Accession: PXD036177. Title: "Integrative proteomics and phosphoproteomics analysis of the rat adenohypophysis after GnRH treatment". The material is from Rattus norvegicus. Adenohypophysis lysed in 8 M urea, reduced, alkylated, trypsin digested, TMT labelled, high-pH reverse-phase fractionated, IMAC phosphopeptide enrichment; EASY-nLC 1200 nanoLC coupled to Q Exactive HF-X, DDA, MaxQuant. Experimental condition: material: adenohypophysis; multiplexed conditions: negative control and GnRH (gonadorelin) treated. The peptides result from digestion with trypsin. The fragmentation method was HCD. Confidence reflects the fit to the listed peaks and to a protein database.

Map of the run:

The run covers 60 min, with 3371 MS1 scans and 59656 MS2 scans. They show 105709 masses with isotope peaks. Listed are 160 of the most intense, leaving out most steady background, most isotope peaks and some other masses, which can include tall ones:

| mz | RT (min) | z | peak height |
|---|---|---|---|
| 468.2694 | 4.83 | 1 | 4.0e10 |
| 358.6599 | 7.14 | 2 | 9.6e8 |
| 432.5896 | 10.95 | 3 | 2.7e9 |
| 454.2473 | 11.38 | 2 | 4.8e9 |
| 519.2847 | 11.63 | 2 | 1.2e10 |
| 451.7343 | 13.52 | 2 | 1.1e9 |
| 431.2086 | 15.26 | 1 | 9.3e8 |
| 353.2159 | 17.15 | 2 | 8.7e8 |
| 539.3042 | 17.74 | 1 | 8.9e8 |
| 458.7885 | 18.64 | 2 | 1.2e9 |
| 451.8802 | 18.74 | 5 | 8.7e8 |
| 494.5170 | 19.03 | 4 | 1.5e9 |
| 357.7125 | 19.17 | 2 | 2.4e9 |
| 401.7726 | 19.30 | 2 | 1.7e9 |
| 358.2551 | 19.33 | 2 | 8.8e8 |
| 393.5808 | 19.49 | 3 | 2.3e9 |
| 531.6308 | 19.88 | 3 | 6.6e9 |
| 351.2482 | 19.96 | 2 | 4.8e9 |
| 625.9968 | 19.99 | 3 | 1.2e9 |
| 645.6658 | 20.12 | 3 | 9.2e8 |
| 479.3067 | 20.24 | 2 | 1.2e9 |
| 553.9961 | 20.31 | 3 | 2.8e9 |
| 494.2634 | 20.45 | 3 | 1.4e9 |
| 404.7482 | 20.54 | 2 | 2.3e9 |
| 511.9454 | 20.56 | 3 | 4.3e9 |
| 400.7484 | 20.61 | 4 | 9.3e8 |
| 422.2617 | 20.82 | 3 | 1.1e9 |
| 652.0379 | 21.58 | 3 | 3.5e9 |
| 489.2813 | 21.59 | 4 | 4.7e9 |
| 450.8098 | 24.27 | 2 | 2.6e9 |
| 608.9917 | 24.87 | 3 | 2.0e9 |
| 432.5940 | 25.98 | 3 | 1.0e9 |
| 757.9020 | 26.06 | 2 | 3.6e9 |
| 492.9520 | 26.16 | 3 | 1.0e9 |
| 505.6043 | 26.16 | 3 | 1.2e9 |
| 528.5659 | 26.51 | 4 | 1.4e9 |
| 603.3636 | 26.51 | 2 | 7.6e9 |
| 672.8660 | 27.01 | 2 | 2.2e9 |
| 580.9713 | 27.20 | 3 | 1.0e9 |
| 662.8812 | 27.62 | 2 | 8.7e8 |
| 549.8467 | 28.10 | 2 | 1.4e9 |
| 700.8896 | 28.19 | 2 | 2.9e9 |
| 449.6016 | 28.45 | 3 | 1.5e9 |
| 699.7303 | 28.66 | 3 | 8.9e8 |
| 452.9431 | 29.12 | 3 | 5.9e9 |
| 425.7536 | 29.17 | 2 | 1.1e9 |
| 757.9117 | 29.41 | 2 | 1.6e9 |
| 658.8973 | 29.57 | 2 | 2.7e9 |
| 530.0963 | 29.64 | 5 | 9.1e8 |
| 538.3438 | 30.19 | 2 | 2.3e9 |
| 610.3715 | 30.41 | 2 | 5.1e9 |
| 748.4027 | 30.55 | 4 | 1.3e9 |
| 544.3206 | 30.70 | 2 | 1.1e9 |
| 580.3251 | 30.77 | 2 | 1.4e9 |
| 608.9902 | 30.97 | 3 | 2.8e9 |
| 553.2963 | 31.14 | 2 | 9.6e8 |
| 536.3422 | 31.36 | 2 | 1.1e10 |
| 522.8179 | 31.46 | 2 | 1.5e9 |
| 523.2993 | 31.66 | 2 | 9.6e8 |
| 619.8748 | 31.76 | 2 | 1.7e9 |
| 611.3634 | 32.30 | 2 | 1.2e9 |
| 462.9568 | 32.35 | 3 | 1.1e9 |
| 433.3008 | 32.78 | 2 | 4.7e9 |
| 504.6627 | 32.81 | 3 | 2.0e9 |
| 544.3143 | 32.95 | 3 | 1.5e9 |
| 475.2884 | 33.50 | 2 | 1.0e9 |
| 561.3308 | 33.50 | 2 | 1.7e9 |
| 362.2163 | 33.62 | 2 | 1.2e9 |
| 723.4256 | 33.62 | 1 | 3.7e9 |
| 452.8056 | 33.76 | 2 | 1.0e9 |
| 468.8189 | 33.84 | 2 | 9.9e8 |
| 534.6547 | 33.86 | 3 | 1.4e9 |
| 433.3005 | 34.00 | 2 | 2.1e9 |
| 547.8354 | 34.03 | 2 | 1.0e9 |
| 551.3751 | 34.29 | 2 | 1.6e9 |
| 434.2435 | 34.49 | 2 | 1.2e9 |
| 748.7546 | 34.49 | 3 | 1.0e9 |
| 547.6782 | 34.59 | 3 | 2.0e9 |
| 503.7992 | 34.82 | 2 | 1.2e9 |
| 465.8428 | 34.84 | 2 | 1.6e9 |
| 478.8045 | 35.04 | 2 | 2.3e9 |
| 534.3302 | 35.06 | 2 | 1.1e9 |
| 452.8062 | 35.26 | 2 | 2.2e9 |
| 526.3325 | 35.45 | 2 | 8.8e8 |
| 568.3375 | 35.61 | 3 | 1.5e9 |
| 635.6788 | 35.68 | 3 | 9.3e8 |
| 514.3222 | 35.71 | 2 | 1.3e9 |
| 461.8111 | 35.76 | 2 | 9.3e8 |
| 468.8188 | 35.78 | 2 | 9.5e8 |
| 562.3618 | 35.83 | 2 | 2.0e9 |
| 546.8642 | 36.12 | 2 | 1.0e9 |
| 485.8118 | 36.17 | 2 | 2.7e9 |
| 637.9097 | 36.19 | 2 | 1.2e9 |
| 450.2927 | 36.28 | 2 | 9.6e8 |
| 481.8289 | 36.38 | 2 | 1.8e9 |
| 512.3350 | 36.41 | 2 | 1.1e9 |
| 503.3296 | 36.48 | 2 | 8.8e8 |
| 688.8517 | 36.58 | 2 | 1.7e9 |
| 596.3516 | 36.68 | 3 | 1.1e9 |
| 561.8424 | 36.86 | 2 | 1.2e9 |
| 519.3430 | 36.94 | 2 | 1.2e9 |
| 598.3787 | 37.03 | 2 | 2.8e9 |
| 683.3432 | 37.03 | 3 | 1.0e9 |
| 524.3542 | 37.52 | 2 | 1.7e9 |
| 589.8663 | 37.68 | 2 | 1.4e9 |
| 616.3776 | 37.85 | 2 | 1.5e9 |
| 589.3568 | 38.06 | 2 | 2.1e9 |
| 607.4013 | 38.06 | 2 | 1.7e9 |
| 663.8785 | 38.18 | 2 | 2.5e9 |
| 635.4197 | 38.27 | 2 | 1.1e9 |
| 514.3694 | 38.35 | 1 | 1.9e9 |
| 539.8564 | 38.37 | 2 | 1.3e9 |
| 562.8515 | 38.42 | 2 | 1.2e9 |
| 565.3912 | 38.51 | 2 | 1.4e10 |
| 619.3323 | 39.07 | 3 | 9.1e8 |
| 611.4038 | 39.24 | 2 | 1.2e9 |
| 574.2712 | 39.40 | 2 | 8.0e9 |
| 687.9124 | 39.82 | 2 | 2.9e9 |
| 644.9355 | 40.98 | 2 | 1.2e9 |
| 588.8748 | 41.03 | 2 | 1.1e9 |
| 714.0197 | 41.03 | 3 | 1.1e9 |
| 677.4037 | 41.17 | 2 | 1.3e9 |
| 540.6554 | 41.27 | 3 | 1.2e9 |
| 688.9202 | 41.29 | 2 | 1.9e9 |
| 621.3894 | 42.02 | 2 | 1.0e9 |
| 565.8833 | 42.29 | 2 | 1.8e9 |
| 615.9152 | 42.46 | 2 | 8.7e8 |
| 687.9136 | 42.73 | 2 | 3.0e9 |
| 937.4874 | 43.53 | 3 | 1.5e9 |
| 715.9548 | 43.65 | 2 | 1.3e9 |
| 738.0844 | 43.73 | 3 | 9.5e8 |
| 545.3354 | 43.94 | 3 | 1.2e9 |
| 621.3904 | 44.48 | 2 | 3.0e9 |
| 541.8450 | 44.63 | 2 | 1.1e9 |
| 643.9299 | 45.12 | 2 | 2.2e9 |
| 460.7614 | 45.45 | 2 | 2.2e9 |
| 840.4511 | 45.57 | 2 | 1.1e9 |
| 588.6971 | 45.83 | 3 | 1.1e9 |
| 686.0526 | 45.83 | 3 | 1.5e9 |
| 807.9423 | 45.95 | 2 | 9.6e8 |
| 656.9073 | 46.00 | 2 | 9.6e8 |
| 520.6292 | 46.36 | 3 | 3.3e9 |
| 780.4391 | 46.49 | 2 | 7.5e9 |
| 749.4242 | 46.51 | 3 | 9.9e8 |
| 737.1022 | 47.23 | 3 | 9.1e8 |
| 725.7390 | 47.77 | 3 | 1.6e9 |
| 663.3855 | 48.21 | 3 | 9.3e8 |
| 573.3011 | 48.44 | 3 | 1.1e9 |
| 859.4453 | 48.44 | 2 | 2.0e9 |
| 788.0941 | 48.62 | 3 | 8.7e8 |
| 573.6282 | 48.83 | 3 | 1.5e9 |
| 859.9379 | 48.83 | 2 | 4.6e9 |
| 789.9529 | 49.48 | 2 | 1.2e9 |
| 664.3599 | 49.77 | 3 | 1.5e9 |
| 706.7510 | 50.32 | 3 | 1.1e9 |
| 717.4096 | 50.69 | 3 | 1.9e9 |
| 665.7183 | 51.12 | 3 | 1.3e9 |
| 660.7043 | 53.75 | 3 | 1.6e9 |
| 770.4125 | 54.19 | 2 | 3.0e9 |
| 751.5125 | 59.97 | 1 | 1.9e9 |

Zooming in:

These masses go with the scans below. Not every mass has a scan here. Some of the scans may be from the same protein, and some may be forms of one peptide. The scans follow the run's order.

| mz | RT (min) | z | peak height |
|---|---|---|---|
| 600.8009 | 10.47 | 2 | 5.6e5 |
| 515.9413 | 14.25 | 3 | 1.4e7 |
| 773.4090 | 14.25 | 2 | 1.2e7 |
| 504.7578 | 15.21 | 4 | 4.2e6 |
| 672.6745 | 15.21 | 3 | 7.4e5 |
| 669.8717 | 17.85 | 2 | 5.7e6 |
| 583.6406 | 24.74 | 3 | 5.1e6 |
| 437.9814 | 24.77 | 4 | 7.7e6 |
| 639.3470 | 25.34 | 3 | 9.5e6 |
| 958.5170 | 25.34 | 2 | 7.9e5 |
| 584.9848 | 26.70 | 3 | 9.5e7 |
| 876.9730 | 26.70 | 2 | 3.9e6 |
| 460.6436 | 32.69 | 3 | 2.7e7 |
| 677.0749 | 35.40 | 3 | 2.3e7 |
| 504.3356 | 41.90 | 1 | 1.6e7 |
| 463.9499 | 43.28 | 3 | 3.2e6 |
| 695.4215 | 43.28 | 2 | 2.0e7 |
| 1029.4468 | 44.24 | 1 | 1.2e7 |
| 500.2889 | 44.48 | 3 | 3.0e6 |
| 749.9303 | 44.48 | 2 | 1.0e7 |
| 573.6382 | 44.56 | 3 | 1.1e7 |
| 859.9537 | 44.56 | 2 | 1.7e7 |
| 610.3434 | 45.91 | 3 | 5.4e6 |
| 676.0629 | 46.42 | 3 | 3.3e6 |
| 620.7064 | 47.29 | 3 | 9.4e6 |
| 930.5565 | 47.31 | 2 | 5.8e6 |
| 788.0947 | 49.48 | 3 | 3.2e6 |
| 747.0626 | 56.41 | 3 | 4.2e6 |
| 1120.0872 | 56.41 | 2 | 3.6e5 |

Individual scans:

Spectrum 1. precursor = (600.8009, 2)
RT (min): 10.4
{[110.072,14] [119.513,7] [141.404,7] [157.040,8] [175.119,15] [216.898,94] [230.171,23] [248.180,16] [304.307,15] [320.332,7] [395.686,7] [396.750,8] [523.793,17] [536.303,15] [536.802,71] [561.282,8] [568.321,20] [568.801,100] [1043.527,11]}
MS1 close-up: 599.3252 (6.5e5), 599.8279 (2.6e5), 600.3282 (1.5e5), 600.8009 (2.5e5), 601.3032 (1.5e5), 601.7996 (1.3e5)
Ranked matches: unknown

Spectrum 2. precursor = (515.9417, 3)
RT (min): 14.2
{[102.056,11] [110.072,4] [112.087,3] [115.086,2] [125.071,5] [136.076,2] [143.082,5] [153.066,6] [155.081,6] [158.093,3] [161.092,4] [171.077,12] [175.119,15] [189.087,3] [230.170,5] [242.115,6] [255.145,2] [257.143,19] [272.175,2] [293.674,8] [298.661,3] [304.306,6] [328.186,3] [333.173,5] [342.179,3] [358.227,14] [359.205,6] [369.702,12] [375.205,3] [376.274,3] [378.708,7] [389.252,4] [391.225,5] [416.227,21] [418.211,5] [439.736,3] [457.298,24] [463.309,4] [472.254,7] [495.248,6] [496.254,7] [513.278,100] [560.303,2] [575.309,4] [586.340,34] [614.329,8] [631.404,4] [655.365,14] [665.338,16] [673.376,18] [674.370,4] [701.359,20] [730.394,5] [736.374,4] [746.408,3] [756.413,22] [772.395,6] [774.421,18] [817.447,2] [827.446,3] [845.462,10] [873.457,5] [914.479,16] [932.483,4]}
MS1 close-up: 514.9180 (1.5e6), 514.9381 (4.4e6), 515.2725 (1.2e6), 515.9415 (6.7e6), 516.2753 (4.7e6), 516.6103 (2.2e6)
Ranked matches:
1. (+229.16)-QVESTASTPGPSR, 99%
Peak annotations:
513.28,y5
586.34,b3
457.30,b2
756.41,b5-H2O
416.23,y4
701.36,y7
257.14,y5++
774.42,b5
673.38,b4
914.48,b7-H2O
175.12,y1
655.37,b4-H2O
358.23,b1
171.08,int. ST-H2O
102.06,imm. E
845.46,b6
614.33,y6
496.25,y5-NH3
772.40,y8
359.21,y3
242.12,int. GPS
155.08,int. PG
230.17,whole tag
932.48,b7
161.09,int. ST-CO
342.18,y3-NH3
189.09,int. ST
112.09,imm. R-NH3
827.45,b6-H2O
298.66,y6-H2O++
158.09,y1-NH3

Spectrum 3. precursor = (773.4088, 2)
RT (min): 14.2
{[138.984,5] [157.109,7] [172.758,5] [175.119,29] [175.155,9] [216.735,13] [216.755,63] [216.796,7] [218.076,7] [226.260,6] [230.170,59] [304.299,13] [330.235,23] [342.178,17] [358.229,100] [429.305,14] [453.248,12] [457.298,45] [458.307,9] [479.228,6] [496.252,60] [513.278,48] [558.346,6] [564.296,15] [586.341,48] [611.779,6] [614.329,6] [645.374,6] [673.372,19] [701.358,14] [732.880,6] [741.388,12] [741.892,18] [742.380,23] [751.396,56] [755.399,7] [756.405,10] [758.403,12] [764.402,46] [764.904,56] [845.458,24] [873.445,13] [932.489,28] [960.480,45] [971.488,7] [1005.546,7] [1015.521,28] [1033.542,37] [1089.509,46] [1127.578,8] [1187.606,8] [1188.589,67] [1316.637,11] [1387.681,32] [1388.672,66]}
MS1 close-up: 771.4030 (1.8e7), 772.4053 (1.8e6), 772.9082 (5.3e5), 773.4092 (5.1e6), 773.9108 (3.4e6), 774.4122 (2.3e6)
Same neutral mass as scan 2, at another charge and at about the same time. The peaks in common include that scan's b3, b4, b6, b7, y1, y5, y6 and y7.
Ranked matches:
1. (+229.16)-QVESTASTPGPSR, 99%
Peak annotations:
358.23,b1
1188.59,y12
496.25,y5-NH3
230.17,whole tag
764.90,precursor-H2O++ M+1
513.28,y5
586.34,b3
764.40,precursor-H2O++
1089.51,y11
457.30,b2
960.48,y10
1033.54,b8
175.12,y1
932.49,b7
1015.52,b8-H2O
845.46,b6
330.24,a1
673.37,b4
342.18,y3-NH3
701.36,y7
429.31,a2
873.45,y9
756.41,b5-H2O
1187.61,b10
157.11,y1-H2O
1005.55,a8
614.33,y6
558.35,a3
645.37,a4

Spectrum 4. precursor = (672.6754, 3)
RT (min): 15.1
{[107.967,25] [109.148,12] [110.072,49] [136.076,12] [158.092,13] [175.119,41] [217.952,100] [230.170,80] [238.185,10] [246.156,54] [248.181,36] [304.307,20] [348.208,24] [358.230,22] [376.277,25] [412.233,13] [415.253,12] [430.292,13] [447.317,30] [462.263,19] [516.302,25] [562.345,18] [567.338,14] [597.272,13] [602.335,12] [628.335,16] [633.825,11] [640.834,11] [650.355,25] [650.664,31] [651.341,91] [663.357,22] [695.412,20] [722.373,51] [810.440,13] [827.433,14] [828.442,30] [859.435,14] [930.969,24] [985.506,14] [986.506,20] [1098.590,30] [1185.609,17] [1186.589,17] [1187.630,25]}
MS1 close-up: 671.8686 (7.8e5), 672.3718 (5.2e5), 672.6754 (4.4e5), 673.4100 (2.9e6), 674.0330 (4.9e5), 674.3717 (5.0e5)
Ranked matches:
1. (+229.16)-SLHQVEM(+15.99)SHC(+57.02)DAK(+229.16), 99%
Peak annotations:
651.34,precursor-CH4SO+++
230.17,whole tag
722.37,y4
110.07,imm. H
447.32,y2
376.28,y1
348.21,b4++
695.41,b4
462.26,b6++
562.35,y3
567.34,b3
859.44,y5
430.29,b2

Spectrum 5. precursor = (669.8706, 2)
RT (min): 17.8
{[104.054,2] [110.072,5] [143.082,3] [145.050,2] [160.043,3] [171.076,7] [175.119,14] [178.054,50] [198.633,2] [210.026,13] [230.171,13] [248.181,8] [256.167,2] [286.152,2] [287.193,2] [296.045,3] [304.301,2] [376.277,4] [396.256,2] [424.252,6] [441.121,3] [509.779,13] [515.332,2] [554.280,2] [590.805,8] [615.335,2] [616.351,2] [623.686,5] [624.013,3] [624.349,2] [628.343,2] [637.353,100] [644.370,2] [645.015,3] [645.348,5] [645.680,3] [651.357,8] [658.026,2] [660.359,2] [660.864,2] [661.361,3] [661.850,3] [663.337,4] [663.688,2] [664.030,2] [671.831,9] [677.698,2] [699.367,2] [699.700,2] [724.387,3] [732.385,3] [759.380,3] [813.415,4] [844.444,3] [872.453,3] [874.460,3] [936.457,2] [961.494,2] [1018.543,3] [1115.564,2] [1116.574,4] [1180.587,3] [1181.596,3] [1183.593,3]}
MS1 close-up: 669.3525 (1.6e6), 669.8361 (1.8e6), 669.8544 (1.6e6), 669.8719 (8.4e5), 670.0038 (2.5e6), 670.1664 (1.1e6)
Ranked matches: unidentified
A peptide near this m/z would explain some peaks: (+229.16)-M(+15.99)STEEIVQR, charge 2, m/z 669.35; its peaks: y1 175.12, y4 515.33, y5 644.37, y7 874.46, b6 936.46, y8 961.49

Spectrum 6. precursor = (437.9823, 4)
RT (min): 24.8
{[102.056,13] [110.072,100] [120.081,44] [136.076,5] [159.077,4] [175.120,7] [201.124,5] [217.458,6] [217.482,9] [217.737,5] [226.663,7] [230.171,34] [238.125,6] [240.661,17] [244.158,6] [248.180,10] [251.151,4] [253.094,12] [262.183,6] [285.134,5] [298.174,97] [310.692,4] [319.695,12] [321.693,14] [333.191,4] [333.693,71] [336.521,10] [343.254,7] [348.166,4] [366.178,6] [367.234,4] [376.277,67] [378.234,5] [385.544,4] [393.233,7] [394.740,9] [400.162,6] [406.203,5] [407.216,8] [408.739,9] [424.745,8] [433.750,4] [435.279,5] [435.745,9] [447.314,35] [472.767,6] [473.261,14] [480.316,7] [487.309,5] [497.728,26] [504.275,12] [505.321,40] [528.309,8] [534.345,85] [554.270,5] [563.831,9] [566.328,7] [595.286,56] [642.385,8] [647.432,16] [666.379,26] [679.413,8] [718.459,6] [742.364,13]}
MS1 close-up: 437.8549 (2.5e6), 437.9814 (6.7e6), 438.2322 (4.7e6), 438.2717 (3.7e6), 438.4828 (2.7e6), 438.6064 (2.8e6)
Ranked matches:
1. (+229.16)-YSDFHDLHEK(+229.16), 99%
Peak annotations:
110.07,imm. H
376.28,y1
595.29,b3
120.08,imm. F
505.32,y2
230.17,whole tag
497.73,b6++
321.69,y3++
742.36,b4
102.06,imm. E
253.09,int. HD
504.28,y6++
336.52,y6+++
435.75,y5++
642.39,y3
393.23,b1
366.18,int. HDL
244.16,y2-H2O++
400.16,int. DFH
285.13,int. FH
554.27,b7++
378.23,y4++
487.31,y2-H2O
136.08,imm. Y
251.15,int. LH
385.54,y7+++

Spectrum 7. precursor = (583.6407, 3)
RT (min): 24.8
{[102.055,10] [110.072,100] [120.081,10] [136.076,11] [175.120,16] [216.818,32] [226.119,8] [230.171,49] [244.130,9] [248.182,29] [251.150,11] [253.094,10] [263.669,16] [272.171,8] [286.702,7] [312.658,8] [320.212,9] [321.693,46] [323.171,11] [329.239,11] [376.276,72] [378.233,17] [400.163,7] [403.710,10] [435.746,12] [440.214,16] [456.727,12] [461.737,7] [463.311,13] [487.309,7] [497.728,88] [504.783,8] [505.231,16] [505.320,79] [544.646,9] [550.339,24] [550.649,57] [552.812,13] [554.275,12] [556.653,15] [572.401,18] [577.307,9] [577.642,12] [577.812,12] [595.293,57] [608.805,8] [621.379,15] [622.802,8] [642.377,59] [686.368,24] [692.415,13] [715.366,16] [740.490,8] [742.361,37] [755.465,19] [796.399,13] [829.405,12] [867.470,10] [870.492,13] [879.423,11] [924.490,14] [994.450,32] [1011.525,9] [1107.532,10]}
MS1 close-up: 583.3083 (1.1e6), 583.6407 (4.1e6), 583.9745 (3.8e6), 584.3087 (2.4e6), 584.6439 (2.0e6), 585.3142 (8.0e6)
Same neutral mass as scan 6, at another charge and at about the same time. Recurring here: that scan's b6++, b7++, y1, y2, y3, y3++, y4++ and y5++.
Ranked matches:
1. (+229.16)-YSDFHDLHEK(+229.16), 99%
Peak annotations:
110.07,imm. H
497.73,b6++
505.32,y2
376.28,y1
642.38,y3
595.29,b3
230.17,whole tag
321.69,y3++
742.36,b4
994.45,b6
755.47,y4
378.23,y4++
440.21,b5++
870.49,y5
577.64,precursor-H2O+++
554.28,b7++
435.75,y5++
577.81,y7++
879.42,b5
136.08,imm. Y
251.15,int. LH
102.06,imm. E
253.09,int. HD
1107.53,b7
120.08,imm. F
622.80,b8++
487.31,y2-H2O
400.16,int. DFH

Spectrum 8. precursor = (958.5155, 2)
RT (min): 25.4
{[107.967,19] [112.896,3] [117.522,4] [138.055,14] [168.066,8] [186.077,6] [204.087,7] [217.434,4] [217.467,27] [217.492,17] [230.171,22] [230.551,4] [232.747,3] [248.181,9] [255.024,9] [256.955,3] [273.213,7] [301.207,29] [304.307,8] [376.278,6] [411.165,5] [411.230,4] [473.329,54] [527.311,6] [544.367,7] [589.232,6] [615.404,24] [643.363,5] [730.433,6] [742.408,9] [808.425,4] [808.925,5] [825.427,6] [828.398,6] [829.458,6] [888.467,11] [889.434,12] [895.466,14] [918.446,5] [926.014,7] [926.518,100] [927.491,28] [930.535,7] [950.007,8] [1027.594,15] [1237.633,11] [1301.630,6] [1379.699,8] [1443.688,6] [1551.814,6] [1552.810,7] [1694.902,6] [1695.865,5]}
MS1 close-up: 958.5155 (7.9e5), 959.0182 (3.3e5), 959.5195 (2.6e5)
Ranked matches:
1. (+229.16)-APEGSAM(+15.99)PVTDAAPK(+229.16), 99%
Peak annotations:
926.52,precursor-CH4SO++
473.33,y2
301.21,b1
615.40,y4
230.17,whole tag
1027.59,y8
889.43,b7
1237.63,b11-CH4SO
950.01,precursor-NH3++
1379.70,b13-CH4SO
273.21,a1
930.54,y7
544.37,y3
589.23,int. PEGSAM(+15.99)
1301.63,b11
825.43,b7-CH4SO
1443.69,b13
730.43,y5
376.28,y1
527.31,b3
808.93,y14++ M+1
808.43,y14++

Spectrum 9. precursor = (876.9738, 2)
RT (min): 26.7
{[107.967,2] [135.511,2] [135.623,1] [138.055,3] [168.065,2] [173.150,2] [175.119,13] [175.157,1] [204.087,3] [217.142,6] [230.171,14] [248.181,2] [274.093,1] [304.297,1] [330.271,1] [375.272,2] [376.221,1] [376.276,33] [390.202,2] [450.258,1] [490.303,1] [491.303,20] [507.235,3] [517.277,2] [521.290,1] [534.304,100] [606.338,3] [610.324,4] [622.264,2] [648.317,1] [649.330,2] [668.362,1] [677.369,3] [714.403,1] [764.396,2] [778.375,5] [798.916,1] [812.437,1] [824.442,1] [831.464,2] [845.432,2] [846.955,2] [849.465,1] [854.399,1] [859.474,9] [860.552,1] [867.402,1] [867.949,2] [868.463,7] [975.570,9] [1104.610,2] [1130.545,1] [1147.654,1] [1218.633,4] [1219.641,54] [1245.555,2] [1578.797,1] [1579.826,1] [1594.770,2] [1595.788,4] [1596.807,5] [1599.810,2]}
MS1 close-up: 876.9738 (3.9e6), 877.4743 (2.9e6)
Ranked matches:
1. (+229.16)-C(+57.02)LK(+229.16)DEDPYVR, 99%
Peak annotations:
534.30,y4
1219.64,b6
230.17,whole tag
175.12,y1
975.57,b4
868.46,precursor-NH3++
778.38,y6
610.32,b6++
1104.61,b5
390.20,b1
517.28,y4-NH3
649.33,y5

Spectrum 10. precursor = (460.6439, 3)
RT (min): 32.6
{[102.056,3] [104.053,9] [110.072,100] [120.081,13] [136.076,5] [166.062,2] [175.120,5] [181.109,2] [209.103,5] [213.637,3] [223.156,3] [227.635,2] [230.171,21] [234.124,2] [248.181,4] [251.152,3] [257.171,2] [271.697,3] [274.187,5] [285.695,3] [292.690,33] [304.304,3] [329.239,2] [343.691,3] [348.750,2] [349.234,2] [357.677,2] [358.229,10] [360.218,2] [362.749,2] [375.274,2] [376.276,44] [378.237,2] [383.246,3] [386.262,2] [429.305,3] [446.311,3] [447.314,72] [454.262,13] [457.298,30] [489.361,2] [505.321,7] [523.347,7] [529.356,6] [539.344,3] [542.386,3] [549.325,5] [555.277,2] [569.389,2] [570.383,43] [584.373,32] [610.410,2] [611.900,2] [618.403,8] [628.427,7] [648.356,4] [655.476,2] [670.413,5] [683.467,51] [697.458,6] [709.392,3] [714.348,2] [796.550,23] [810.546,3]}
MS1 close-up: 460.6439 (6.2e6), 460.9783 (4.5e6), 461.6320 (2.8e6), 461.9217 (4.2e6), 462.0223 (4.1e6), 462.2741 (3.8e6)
Ranked matches:
1. (+229.16)-QVILLHAK(+229.16), 99%
Peak annotations:
110.07,imm. H
447.31,y2
683.47,b4
376.28,y1
570.38,b3
292.69,y3++
584.37,y3
457.30,b2
796.55,b5
230.17,whole tag
358.23,b1
697.46,y4
209.10,int. HA
429.31,a2
251.15,int. LH
223.16,int. LH-CO
542.39,a3
810.55,y5
349.23,y4++
181.11,int. HA-CO
655.48,a4

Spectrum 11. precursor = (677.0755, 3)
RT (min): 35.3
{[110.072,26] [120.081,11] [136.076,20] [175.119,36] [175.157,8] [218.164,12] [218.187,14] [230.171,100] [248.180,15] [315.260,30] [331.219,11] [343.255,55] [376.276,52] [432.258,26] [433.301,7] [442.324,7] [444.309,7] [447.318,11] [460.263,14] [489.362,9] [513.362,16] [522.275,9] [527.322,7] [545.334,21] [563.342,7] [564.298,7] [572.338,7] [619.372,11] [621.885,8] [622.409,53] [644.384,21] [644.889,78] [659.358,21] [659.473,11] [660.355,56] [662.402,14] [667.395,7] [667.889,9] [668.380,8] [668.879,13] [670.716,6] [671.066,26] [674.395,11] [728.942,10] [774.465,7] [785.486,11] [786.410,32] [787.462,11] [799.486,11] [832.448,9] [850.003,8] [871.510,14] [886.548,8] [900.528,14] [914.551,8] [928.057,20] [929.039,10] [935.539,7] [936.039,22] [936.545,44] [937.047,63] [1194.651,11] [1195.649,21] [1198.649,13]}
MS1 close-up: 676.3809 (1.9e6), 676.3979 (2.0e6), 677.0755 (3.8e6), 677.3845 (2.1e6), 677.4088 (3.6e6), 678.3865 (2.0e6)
Ranked matches:
1. (+229.16)-TEITIVK(+229.16)PQESGLR, 99%
Peak annotations:
230.17,whole tag
622.41,b7++
175.12,y1
786.41,y7
432.26,y4
671.07,precursor-H2O+++
928.06,b13++
460.26,b2
871.51,b12++
799.49,b10++
785.49,y12++
674.40,b4
331.22,b1
728.94,y11++
886.55,b6
850.00,y13++
563.34,y8-H2O++
572.34,y8++

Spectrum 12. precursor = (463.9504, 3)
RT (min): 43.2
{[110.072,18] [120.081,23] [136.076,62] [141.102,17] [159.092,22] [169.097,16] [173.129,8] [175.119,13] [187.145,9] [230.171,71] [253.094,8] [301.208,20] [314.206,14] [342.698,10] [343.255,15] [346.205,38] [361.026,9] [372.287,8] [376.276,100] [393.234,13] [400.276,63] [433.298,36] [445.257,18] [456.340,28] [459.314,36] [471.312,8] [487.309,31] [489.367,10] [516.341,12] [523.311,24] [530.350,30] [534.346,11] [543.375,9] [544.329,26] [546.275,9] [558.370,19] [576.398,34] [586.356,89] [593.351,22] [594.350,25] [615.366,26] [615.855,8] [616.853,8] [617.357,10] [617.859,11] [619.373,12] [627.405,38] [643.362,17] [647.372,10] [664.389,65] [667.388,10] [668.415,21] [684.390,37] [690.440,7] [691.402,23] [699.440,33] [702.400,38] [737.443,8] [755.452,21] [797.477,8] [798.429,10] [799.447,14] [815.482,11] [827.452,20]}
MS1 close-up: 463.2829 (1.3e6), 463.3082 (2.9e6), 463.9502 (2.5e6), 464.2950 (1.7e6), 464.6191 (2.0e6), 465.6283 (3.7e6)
Ranked matches:
1. (+229.16)-AVWLPAM(+15.99)K(+229.16), 99%
Peak annotations:
376.28,y1
586.36,b3
230.17,whole tag
400.28,b2
627.41,y4-CH4SO
346.21,y4++
459.31,y2-CH4SO
699.44,b4
530.35,y3-CH4SO
594.35,y3
523.31,y2
691.40,y4
159.09,imm. W
301.21,b1
314.21,y4-CH4SO++

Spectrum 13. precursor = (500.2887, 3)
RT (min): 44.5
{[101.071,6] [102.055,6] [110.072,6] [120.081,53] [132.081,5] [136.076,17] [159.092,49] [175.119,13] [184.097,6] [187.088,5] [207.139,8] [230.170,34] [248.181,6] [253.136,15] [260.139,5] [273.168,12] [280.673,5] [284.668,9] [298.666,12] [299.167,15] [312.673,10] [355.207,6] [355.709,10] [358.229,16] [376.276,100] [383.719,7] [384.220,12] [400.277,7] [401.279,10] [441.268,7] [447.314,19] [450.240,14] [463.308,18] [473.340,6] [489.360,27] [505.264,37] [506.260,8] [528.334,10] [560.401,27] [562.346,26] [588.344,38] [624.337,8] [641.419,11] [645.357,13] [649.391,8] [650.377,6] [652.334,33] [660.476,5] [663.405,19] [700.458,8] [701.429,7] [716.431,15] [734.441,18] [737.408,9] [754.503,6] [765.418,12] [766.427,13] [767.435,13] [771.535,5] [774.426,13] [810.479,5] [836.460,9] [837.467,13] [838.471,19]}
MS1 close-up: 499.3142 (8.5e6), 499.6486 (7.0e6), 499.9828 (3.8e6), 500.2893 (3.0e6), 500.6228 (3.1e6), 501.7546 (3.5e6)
Ranked matches:
1. (+229.16)-QM(+15.99)FLATWK(+229.16), 99%
Peak annotations:
376.28,y1
120.08,imm. F
159.09,imm. W
505.26,b2
230.17,whole tag
652.33,b3
663.41,y3
734.44,y4
358.23,b1
716.43,y4-H2O
765.42,b4
273.17,y2-NH3++
836.46,b5
624.34,a3
441.27,b2-CH4SO
101.07,imm. Q

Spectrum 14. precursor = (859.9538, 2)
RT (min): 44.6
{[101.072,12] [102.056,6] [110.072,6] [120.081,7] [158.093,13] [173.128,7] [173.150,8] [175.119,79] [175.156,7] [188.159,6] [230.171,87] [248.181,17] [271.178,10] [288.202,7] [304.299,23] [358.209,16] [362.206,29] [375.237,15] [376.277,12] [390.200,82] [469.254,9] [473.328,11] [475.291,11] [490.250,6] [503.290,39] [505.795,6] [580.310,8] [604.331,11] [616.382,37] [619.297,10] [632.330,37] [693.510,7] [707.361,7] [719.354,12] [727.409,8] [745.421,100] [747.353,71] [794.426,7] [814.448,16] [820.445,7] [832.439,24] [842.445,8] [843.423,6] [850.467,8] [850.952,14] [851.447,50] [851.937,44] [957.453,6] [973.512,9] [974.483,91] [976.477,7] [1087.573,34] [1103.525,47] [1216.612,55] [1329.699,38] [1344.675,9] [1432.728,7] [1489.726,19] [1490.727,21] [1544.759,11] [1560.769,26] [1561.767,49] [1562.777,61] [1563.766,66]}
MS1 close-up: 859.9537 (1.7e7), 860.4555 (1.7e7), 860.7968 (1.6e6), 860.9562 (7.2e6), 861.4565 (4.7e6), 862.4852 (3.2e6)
Ranked matches:
1. (+229.16)-C(+57.02)IENLDELQSLR, 99%
Peak annotations:
745.42,y6
974.48,b6
230.17,whole tag
390.20,b1
175.12,y1
1216.61,b8
851.45,precursor-NH3++
1103.53,b7
503.29,b2
1329.70,y11
616.38,y5
632.33,b3
1087.57,y9
362.21,a1
358.21,y3-NH3
375.24,y3
850.95,precursor-H2O++
158.09,y1-NH3
101.07,imm. Q
604.33,a3
475.29,a2
1544.76,b11
271.18,y2-NH3
1344.68,b9
842.45,y7-H2O
727.41,y6-H2O
288.20,y2
843.42,y7-NH3
957.45,b6-NH3
102.06,imm. E

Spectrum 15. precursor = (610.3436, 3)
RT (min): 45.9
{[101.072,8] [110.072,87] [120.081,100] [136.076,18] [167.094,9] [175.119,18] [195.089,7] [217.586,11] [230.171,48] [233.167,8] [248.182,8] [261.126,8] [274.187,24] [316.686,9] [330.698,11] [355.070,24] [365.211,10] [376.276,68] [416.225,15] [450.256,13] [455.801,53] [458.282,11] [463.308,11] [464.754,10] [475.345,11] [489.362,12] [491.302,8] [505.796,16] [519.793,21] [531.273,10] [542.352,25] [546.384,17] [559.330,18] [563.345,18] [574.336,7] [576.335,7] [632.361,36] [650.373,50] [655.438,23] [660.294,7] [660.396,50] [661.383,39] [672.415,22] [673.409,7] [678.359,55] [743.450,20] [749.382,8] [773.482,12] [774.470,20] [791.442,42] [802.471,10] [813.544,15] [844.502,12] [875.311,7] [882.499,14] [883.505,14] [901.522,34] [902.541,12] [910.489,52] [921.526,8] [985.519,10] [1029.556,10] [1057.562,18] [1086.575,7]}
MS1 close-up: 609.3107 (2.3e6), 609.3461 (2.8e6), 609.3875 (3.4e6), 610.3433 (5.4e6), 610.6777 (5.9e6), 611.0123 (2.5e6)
Ranked matches:
1. (+229.16)-LDTLATGHLFQEVR, 99%
Peak annotations:
120.08,imm. F
110.07,imm. H
678.36,y5
910.49,y7-H2O
230.17,whole tag
791.44,y6
901.52,b7
274.19,y2
672.42,b4
519.79,b8++
743.45,b5
175.12,y1
559.33,b3
883.51,b7-H2O
844.50,b6
458.28,b2
464.75,y7++
985.52,y8
167.09,int. GH-CO
101.07,imm. Q
576.34,b9++
1086.58,y9
195.09,int. GH

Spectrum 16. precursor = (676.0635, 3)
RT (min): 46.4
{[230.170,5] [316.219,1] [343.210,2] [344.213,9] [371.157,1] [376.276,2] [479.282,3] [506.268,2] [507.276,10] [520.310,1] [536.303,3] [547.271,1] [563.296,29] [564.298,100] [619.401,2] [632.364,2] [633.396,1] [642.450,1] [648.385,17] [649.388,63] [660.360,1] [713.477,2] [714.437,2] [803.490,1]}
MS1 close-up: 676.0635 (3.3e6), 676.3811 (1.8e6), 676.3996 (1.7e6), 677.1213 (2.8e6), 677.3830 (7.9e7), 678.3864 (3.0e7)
Ranked matches:
1. (+229.16)-YLLPSPQLGNPGSK(+229.16)P, 60%
Peak annotations:
230.17,whole tag
619.40,b3
714.44,y5
803.49,b5

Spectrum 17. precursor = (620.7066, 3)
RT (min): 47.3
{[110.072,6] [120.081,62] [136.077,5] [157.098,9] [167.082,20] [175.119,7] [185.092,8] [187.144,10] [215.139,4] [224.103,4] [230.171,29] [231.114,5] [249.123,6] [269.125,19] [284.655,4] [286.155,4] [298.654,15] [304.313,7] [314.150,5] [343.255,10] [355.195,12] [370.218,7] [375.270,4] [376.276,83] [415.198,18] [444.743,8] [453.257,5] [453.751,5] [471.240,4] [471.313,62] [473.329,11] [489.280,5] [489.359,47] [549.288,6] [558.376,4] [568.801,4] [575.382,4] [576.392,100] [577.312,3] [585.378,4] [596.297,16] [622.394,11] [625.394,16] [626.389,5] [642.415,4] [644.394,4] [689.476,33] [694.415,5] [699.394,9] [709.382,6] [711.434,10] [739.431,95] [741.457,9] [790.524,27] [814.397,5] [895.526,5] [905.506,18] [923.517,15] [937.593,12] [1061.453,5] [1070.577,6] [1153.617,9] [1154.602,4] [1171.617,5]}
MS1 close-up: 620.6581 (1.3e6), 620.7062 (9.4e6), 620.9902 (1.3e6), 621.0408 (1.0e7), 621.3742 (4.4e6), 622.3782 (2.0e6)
Ranked matches:
1. (+229.16)-IQPGNPSFTLSLK(+229.16), 99%
Peak annotations:
576.39,y3
739.43,b5
376.28,y1
120.08,imm. F
471.31,b2
489.36,y2
689.48,y4
230.17,whole tag
790.52,y5
167.08,int. PS-H2O
269.13,int. PGN
905.51,b7-H2O
625.39,b4
923.52,b7
937.59,y6
343.26,b1
711.43,a5
187.14,int. TL-CO
157.10,int. PS-CO
1153.62,b9-H2O
185.09,int. PS
1070.58,b8
249.12,int. FT
231.11,int. FT-H2O
895.53,a7
558.38,y3-H2O
215.14,int. TL
1154.60,b9-NH3

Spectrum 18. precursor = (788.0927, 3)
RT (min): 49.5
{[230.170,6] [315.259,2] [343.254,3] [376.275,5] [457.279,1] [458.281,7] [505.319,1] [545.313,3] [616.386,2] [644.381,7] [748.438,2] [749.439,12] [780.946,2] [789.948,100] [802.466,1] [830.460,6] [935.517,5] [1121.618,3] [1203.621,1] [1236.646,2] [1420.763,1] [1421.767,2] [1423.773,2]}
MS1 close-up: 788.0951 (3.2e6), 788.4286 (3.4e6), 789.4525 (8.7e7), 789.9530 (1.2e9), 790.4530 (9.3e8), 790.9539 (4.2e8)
Ranked matches:
1. (+229.16)-LQNLDALSNLTVLSM(+15.99)QSNR, 60%
Peak annotations:
230.17,whole tag
343.25,b1
315.26,a1

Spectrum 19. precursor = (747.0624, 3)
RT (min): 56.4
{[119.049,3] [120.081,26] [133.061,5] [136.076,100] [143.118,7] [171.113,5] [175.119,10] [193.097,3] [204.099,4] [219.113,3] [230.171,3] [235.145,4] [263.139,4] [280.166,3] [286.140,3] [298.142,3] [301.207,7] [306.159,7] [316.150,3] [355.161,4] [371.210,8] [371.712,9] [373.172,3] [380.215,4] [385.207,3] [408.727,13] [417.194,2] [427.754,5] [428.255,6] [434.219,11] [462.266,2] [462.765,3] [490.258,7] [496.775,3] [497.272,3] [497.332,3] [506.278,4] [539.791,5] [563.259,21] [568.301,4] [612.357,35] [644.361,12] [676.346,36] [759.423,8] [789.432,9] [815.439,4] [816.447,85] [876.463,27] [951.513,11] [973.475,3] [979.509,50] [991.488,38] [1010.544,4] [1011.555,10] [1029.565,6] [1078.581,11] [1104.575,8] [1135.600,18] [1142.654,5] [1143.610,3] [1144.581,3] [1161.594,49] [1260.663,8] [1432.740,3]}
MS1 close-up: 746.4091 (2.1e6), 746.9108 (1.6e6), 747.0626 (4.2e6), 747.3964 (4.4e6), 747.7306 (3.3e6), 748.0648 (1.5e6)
Ranked matches:
1. (+229.16)-APVDFGYVGIDSILEQMR, 99%
Peak annotations:
136.08,imm. Y
816.45,b6
979.51,b7
1161.59,y10
991.49,y8
676.35,y5
612.36,b4
876.46,y7
120.08,imm. F
563.26,y4
1135.60,b9
1078.58,b8
951.51,a7
434.22,y3
175.12,y1
789.43,y6
1260.66,y11
759.42,b5
1104.58,y9
301.21,b1
306.16,y2
143.12,int. GI-CO
171.11,int. GI
263.14,int. YV
235.15,int. YV-CO
497.33,b3
298.14,int. IDS-H2O
1432.74,b12-H2O
385.21,int. VGID
230.17,whole tag
373.17,int. GIDS
286.14,int. GID
973.48,y8-H2O
316.15,int. IDS
417.19,y3-NH3

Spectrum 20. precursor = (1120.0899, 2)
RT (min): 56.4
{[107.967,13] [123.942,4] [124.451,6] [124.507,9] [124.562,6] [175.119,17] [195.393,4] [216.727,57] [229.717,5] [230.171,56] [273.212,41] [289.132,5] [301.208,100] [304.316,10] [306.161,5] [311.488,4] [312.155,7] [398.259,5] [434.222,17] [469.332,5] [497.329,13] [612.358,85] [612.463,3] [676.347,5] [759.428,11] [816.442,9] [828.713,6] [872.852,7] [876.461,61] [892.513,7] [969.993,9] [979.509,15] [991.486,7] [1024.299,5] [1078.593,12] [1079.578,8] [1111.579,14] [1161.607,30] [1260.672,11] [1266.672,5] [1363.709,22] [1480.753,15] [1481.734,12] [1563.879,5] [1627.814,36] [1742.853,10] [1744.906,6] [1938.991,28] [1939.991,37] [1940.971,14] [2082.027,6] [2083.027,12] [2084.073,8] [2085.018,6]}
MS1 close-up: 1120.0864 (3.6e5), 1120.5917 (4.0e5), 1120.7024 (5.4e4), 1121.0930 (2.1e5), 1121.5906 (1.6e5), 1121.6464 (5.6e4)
The same neutral mass as scan 19, in a different charge state and at about the same time. The peaks in common include that scan's y1, y2, y3, y5, y7, y8, y10 and y11.
Ranked matches:
1. (+229.16)-APVDFGYVGIDSILEQMR, 99%
Peak annotations:
301.21,b1
612.36,b4
876.46,y7
230.17,whole tag
273.21,a1
1939.99,y17 M+1
1627.81,y14
1161.61,y10
1938.99,y17
1363.71,b11
175.12,y1
434.22,y3
1480.75,y13
979.51,b7
1111.58,precursor-NH3++
497.33,b3
1078.59,b8
759.43,b5
1260.67,y11
1742.85,y15
969.99,y17++
816.44,b6
312.16,int. PVD
991.49,y8
676.35,y5
398.26,b2
306.16,y2
469.33,a3
289.13,y2-NH3

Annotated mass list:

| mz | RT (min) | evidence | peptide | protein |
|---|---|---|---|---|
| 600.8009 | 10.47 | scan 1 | unknown | - |
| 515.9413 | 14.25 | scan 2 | (+229.16)-QVESTASTPGPSR | Septin9 |
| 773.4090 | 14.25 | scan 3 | (+229.16)-QVESTASTPGPSR | Septin9 |
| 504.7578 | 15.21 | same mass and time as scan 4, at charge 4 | (+229.16)-SLHQVEM(+15.99)SHC(+57.02)DAK(+229.16) | Nisch |
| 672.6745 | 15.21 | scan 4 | (+229.16)-SLHQVEM(+15.99)SHC(+57.02)DAK(+229.16) | Nisch |
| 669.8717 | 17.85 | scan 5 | unknown | - |
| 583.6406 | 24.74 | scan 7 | (+229.16)-YSDFHDLHEK(+229.16) | Nisch |
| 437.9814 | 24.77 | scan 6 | (+229.16)-YSDFHDLHEK(+229.16) | Nisch |
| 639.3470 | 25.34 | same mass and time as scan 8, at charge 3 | (+229.16)-APEGSAM(+15.99)PVTDAAPK(+229.16) | Septin9 |
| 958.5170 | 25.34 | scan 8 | (+229.16)-APEGSAM(+15.99)PVTDAAPK(+229.16) | Septin9 |
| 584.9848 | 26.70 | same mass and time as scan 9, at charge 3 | (+229.16)-C(+57.02)LK(+229.16)DEDPYVR | Ap1b1 (or a close relative) |
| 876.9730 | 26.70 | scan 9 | (+229.16)-C(+57.02)LK(+229.16)DEDPYVR | Ap1b1 (or a close relative) |
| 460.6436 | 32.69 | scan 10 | (+229.16)-QVILLHAK(+229.16) | Dcakd |
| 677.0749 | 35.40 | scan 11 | (+229.16)-TEITIVK(+229.16)PQESGLR | Septin9 |
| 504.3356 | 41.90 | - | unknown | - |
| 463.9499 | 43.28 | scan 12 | (+229.16)-AVWLPAM(+15.99)K(+229.16) | Ap1b1 |
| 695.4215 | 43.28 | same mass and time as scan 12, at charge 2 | (+229.16)-AVWLPAM(+15.99)K(+229.16) | Ap1b1 |
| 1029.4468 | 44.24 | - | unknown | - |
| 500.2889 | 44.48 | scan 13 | (+229.16)-QM(+15.99)FLATWK(+229.16) | Ap1b1 |
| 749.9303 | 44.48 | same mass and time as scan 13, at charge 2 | (+229.16)-QM(+15.99)FLATWK(+229.16) | Ap1b1 |
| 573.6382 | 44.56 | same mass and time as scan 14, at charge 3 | (+229.16)-C(+57.02)IENLDELQSLR | Ppp1r7 |
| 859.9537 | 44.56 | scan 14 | (+229.16)-C(+57.02)IENLDELQSLR | Ppp1r7 |
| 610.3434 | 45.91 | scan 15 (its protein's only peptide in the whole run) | (+229.16)-LDTLATGHLFQEVR | Snrk (rests on one peptide) |
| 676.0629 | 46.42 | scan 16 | (+229.16)-YLLPSPQLGNPGSK(+229.16)P (uncertain) | Dcakd, if the peptide is right |
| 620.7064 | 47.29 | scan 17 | (+229.16)-IQPGNPSFTLSLK(+229.16) | Ap1b1 |
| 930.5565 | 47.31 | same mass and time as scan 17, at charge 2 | (+229.16)-IQPGNPSFTLSLK(+229.16) | Ap1b1 |
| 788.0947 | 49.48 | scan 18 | (+229.16)-LQNLDALSNLTVLSM(+15.99)QSNR (uncertain) | Ppp1r7, if the peptide is right |
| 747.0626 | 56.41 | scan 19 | (+229.16)-APVDFGYVGIDSILEQMR | Septin9 |
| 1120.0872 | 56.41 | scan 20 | (+229.16)-APVDFGYVGIDSILEQMR | Septin9 |

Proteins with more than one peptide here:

- Scans 2, 3, 8, 11, 19 and 20: 4 peptides of Septin-9 (Septin9, Q9QZR6). These scans cover residues 100-112, 133-146, 155-169 and 252-269 of its 564 residues.
- Scans 4, 6 and 7: 2 peptides of Nischarin (Nisch, Q4G017). These scans cover residues 51-60 and 219-231 of its 1502 residues.
- Scans 9, 12, 13 and 17: 4 peptides of AP-1 complex subunit beta-1 (Ap1b1, P52303). These scans cover residues 129-138, 724-731, 847-854 and 917-929 of its 949 residues. 1 of the peptides could also come from a close relative.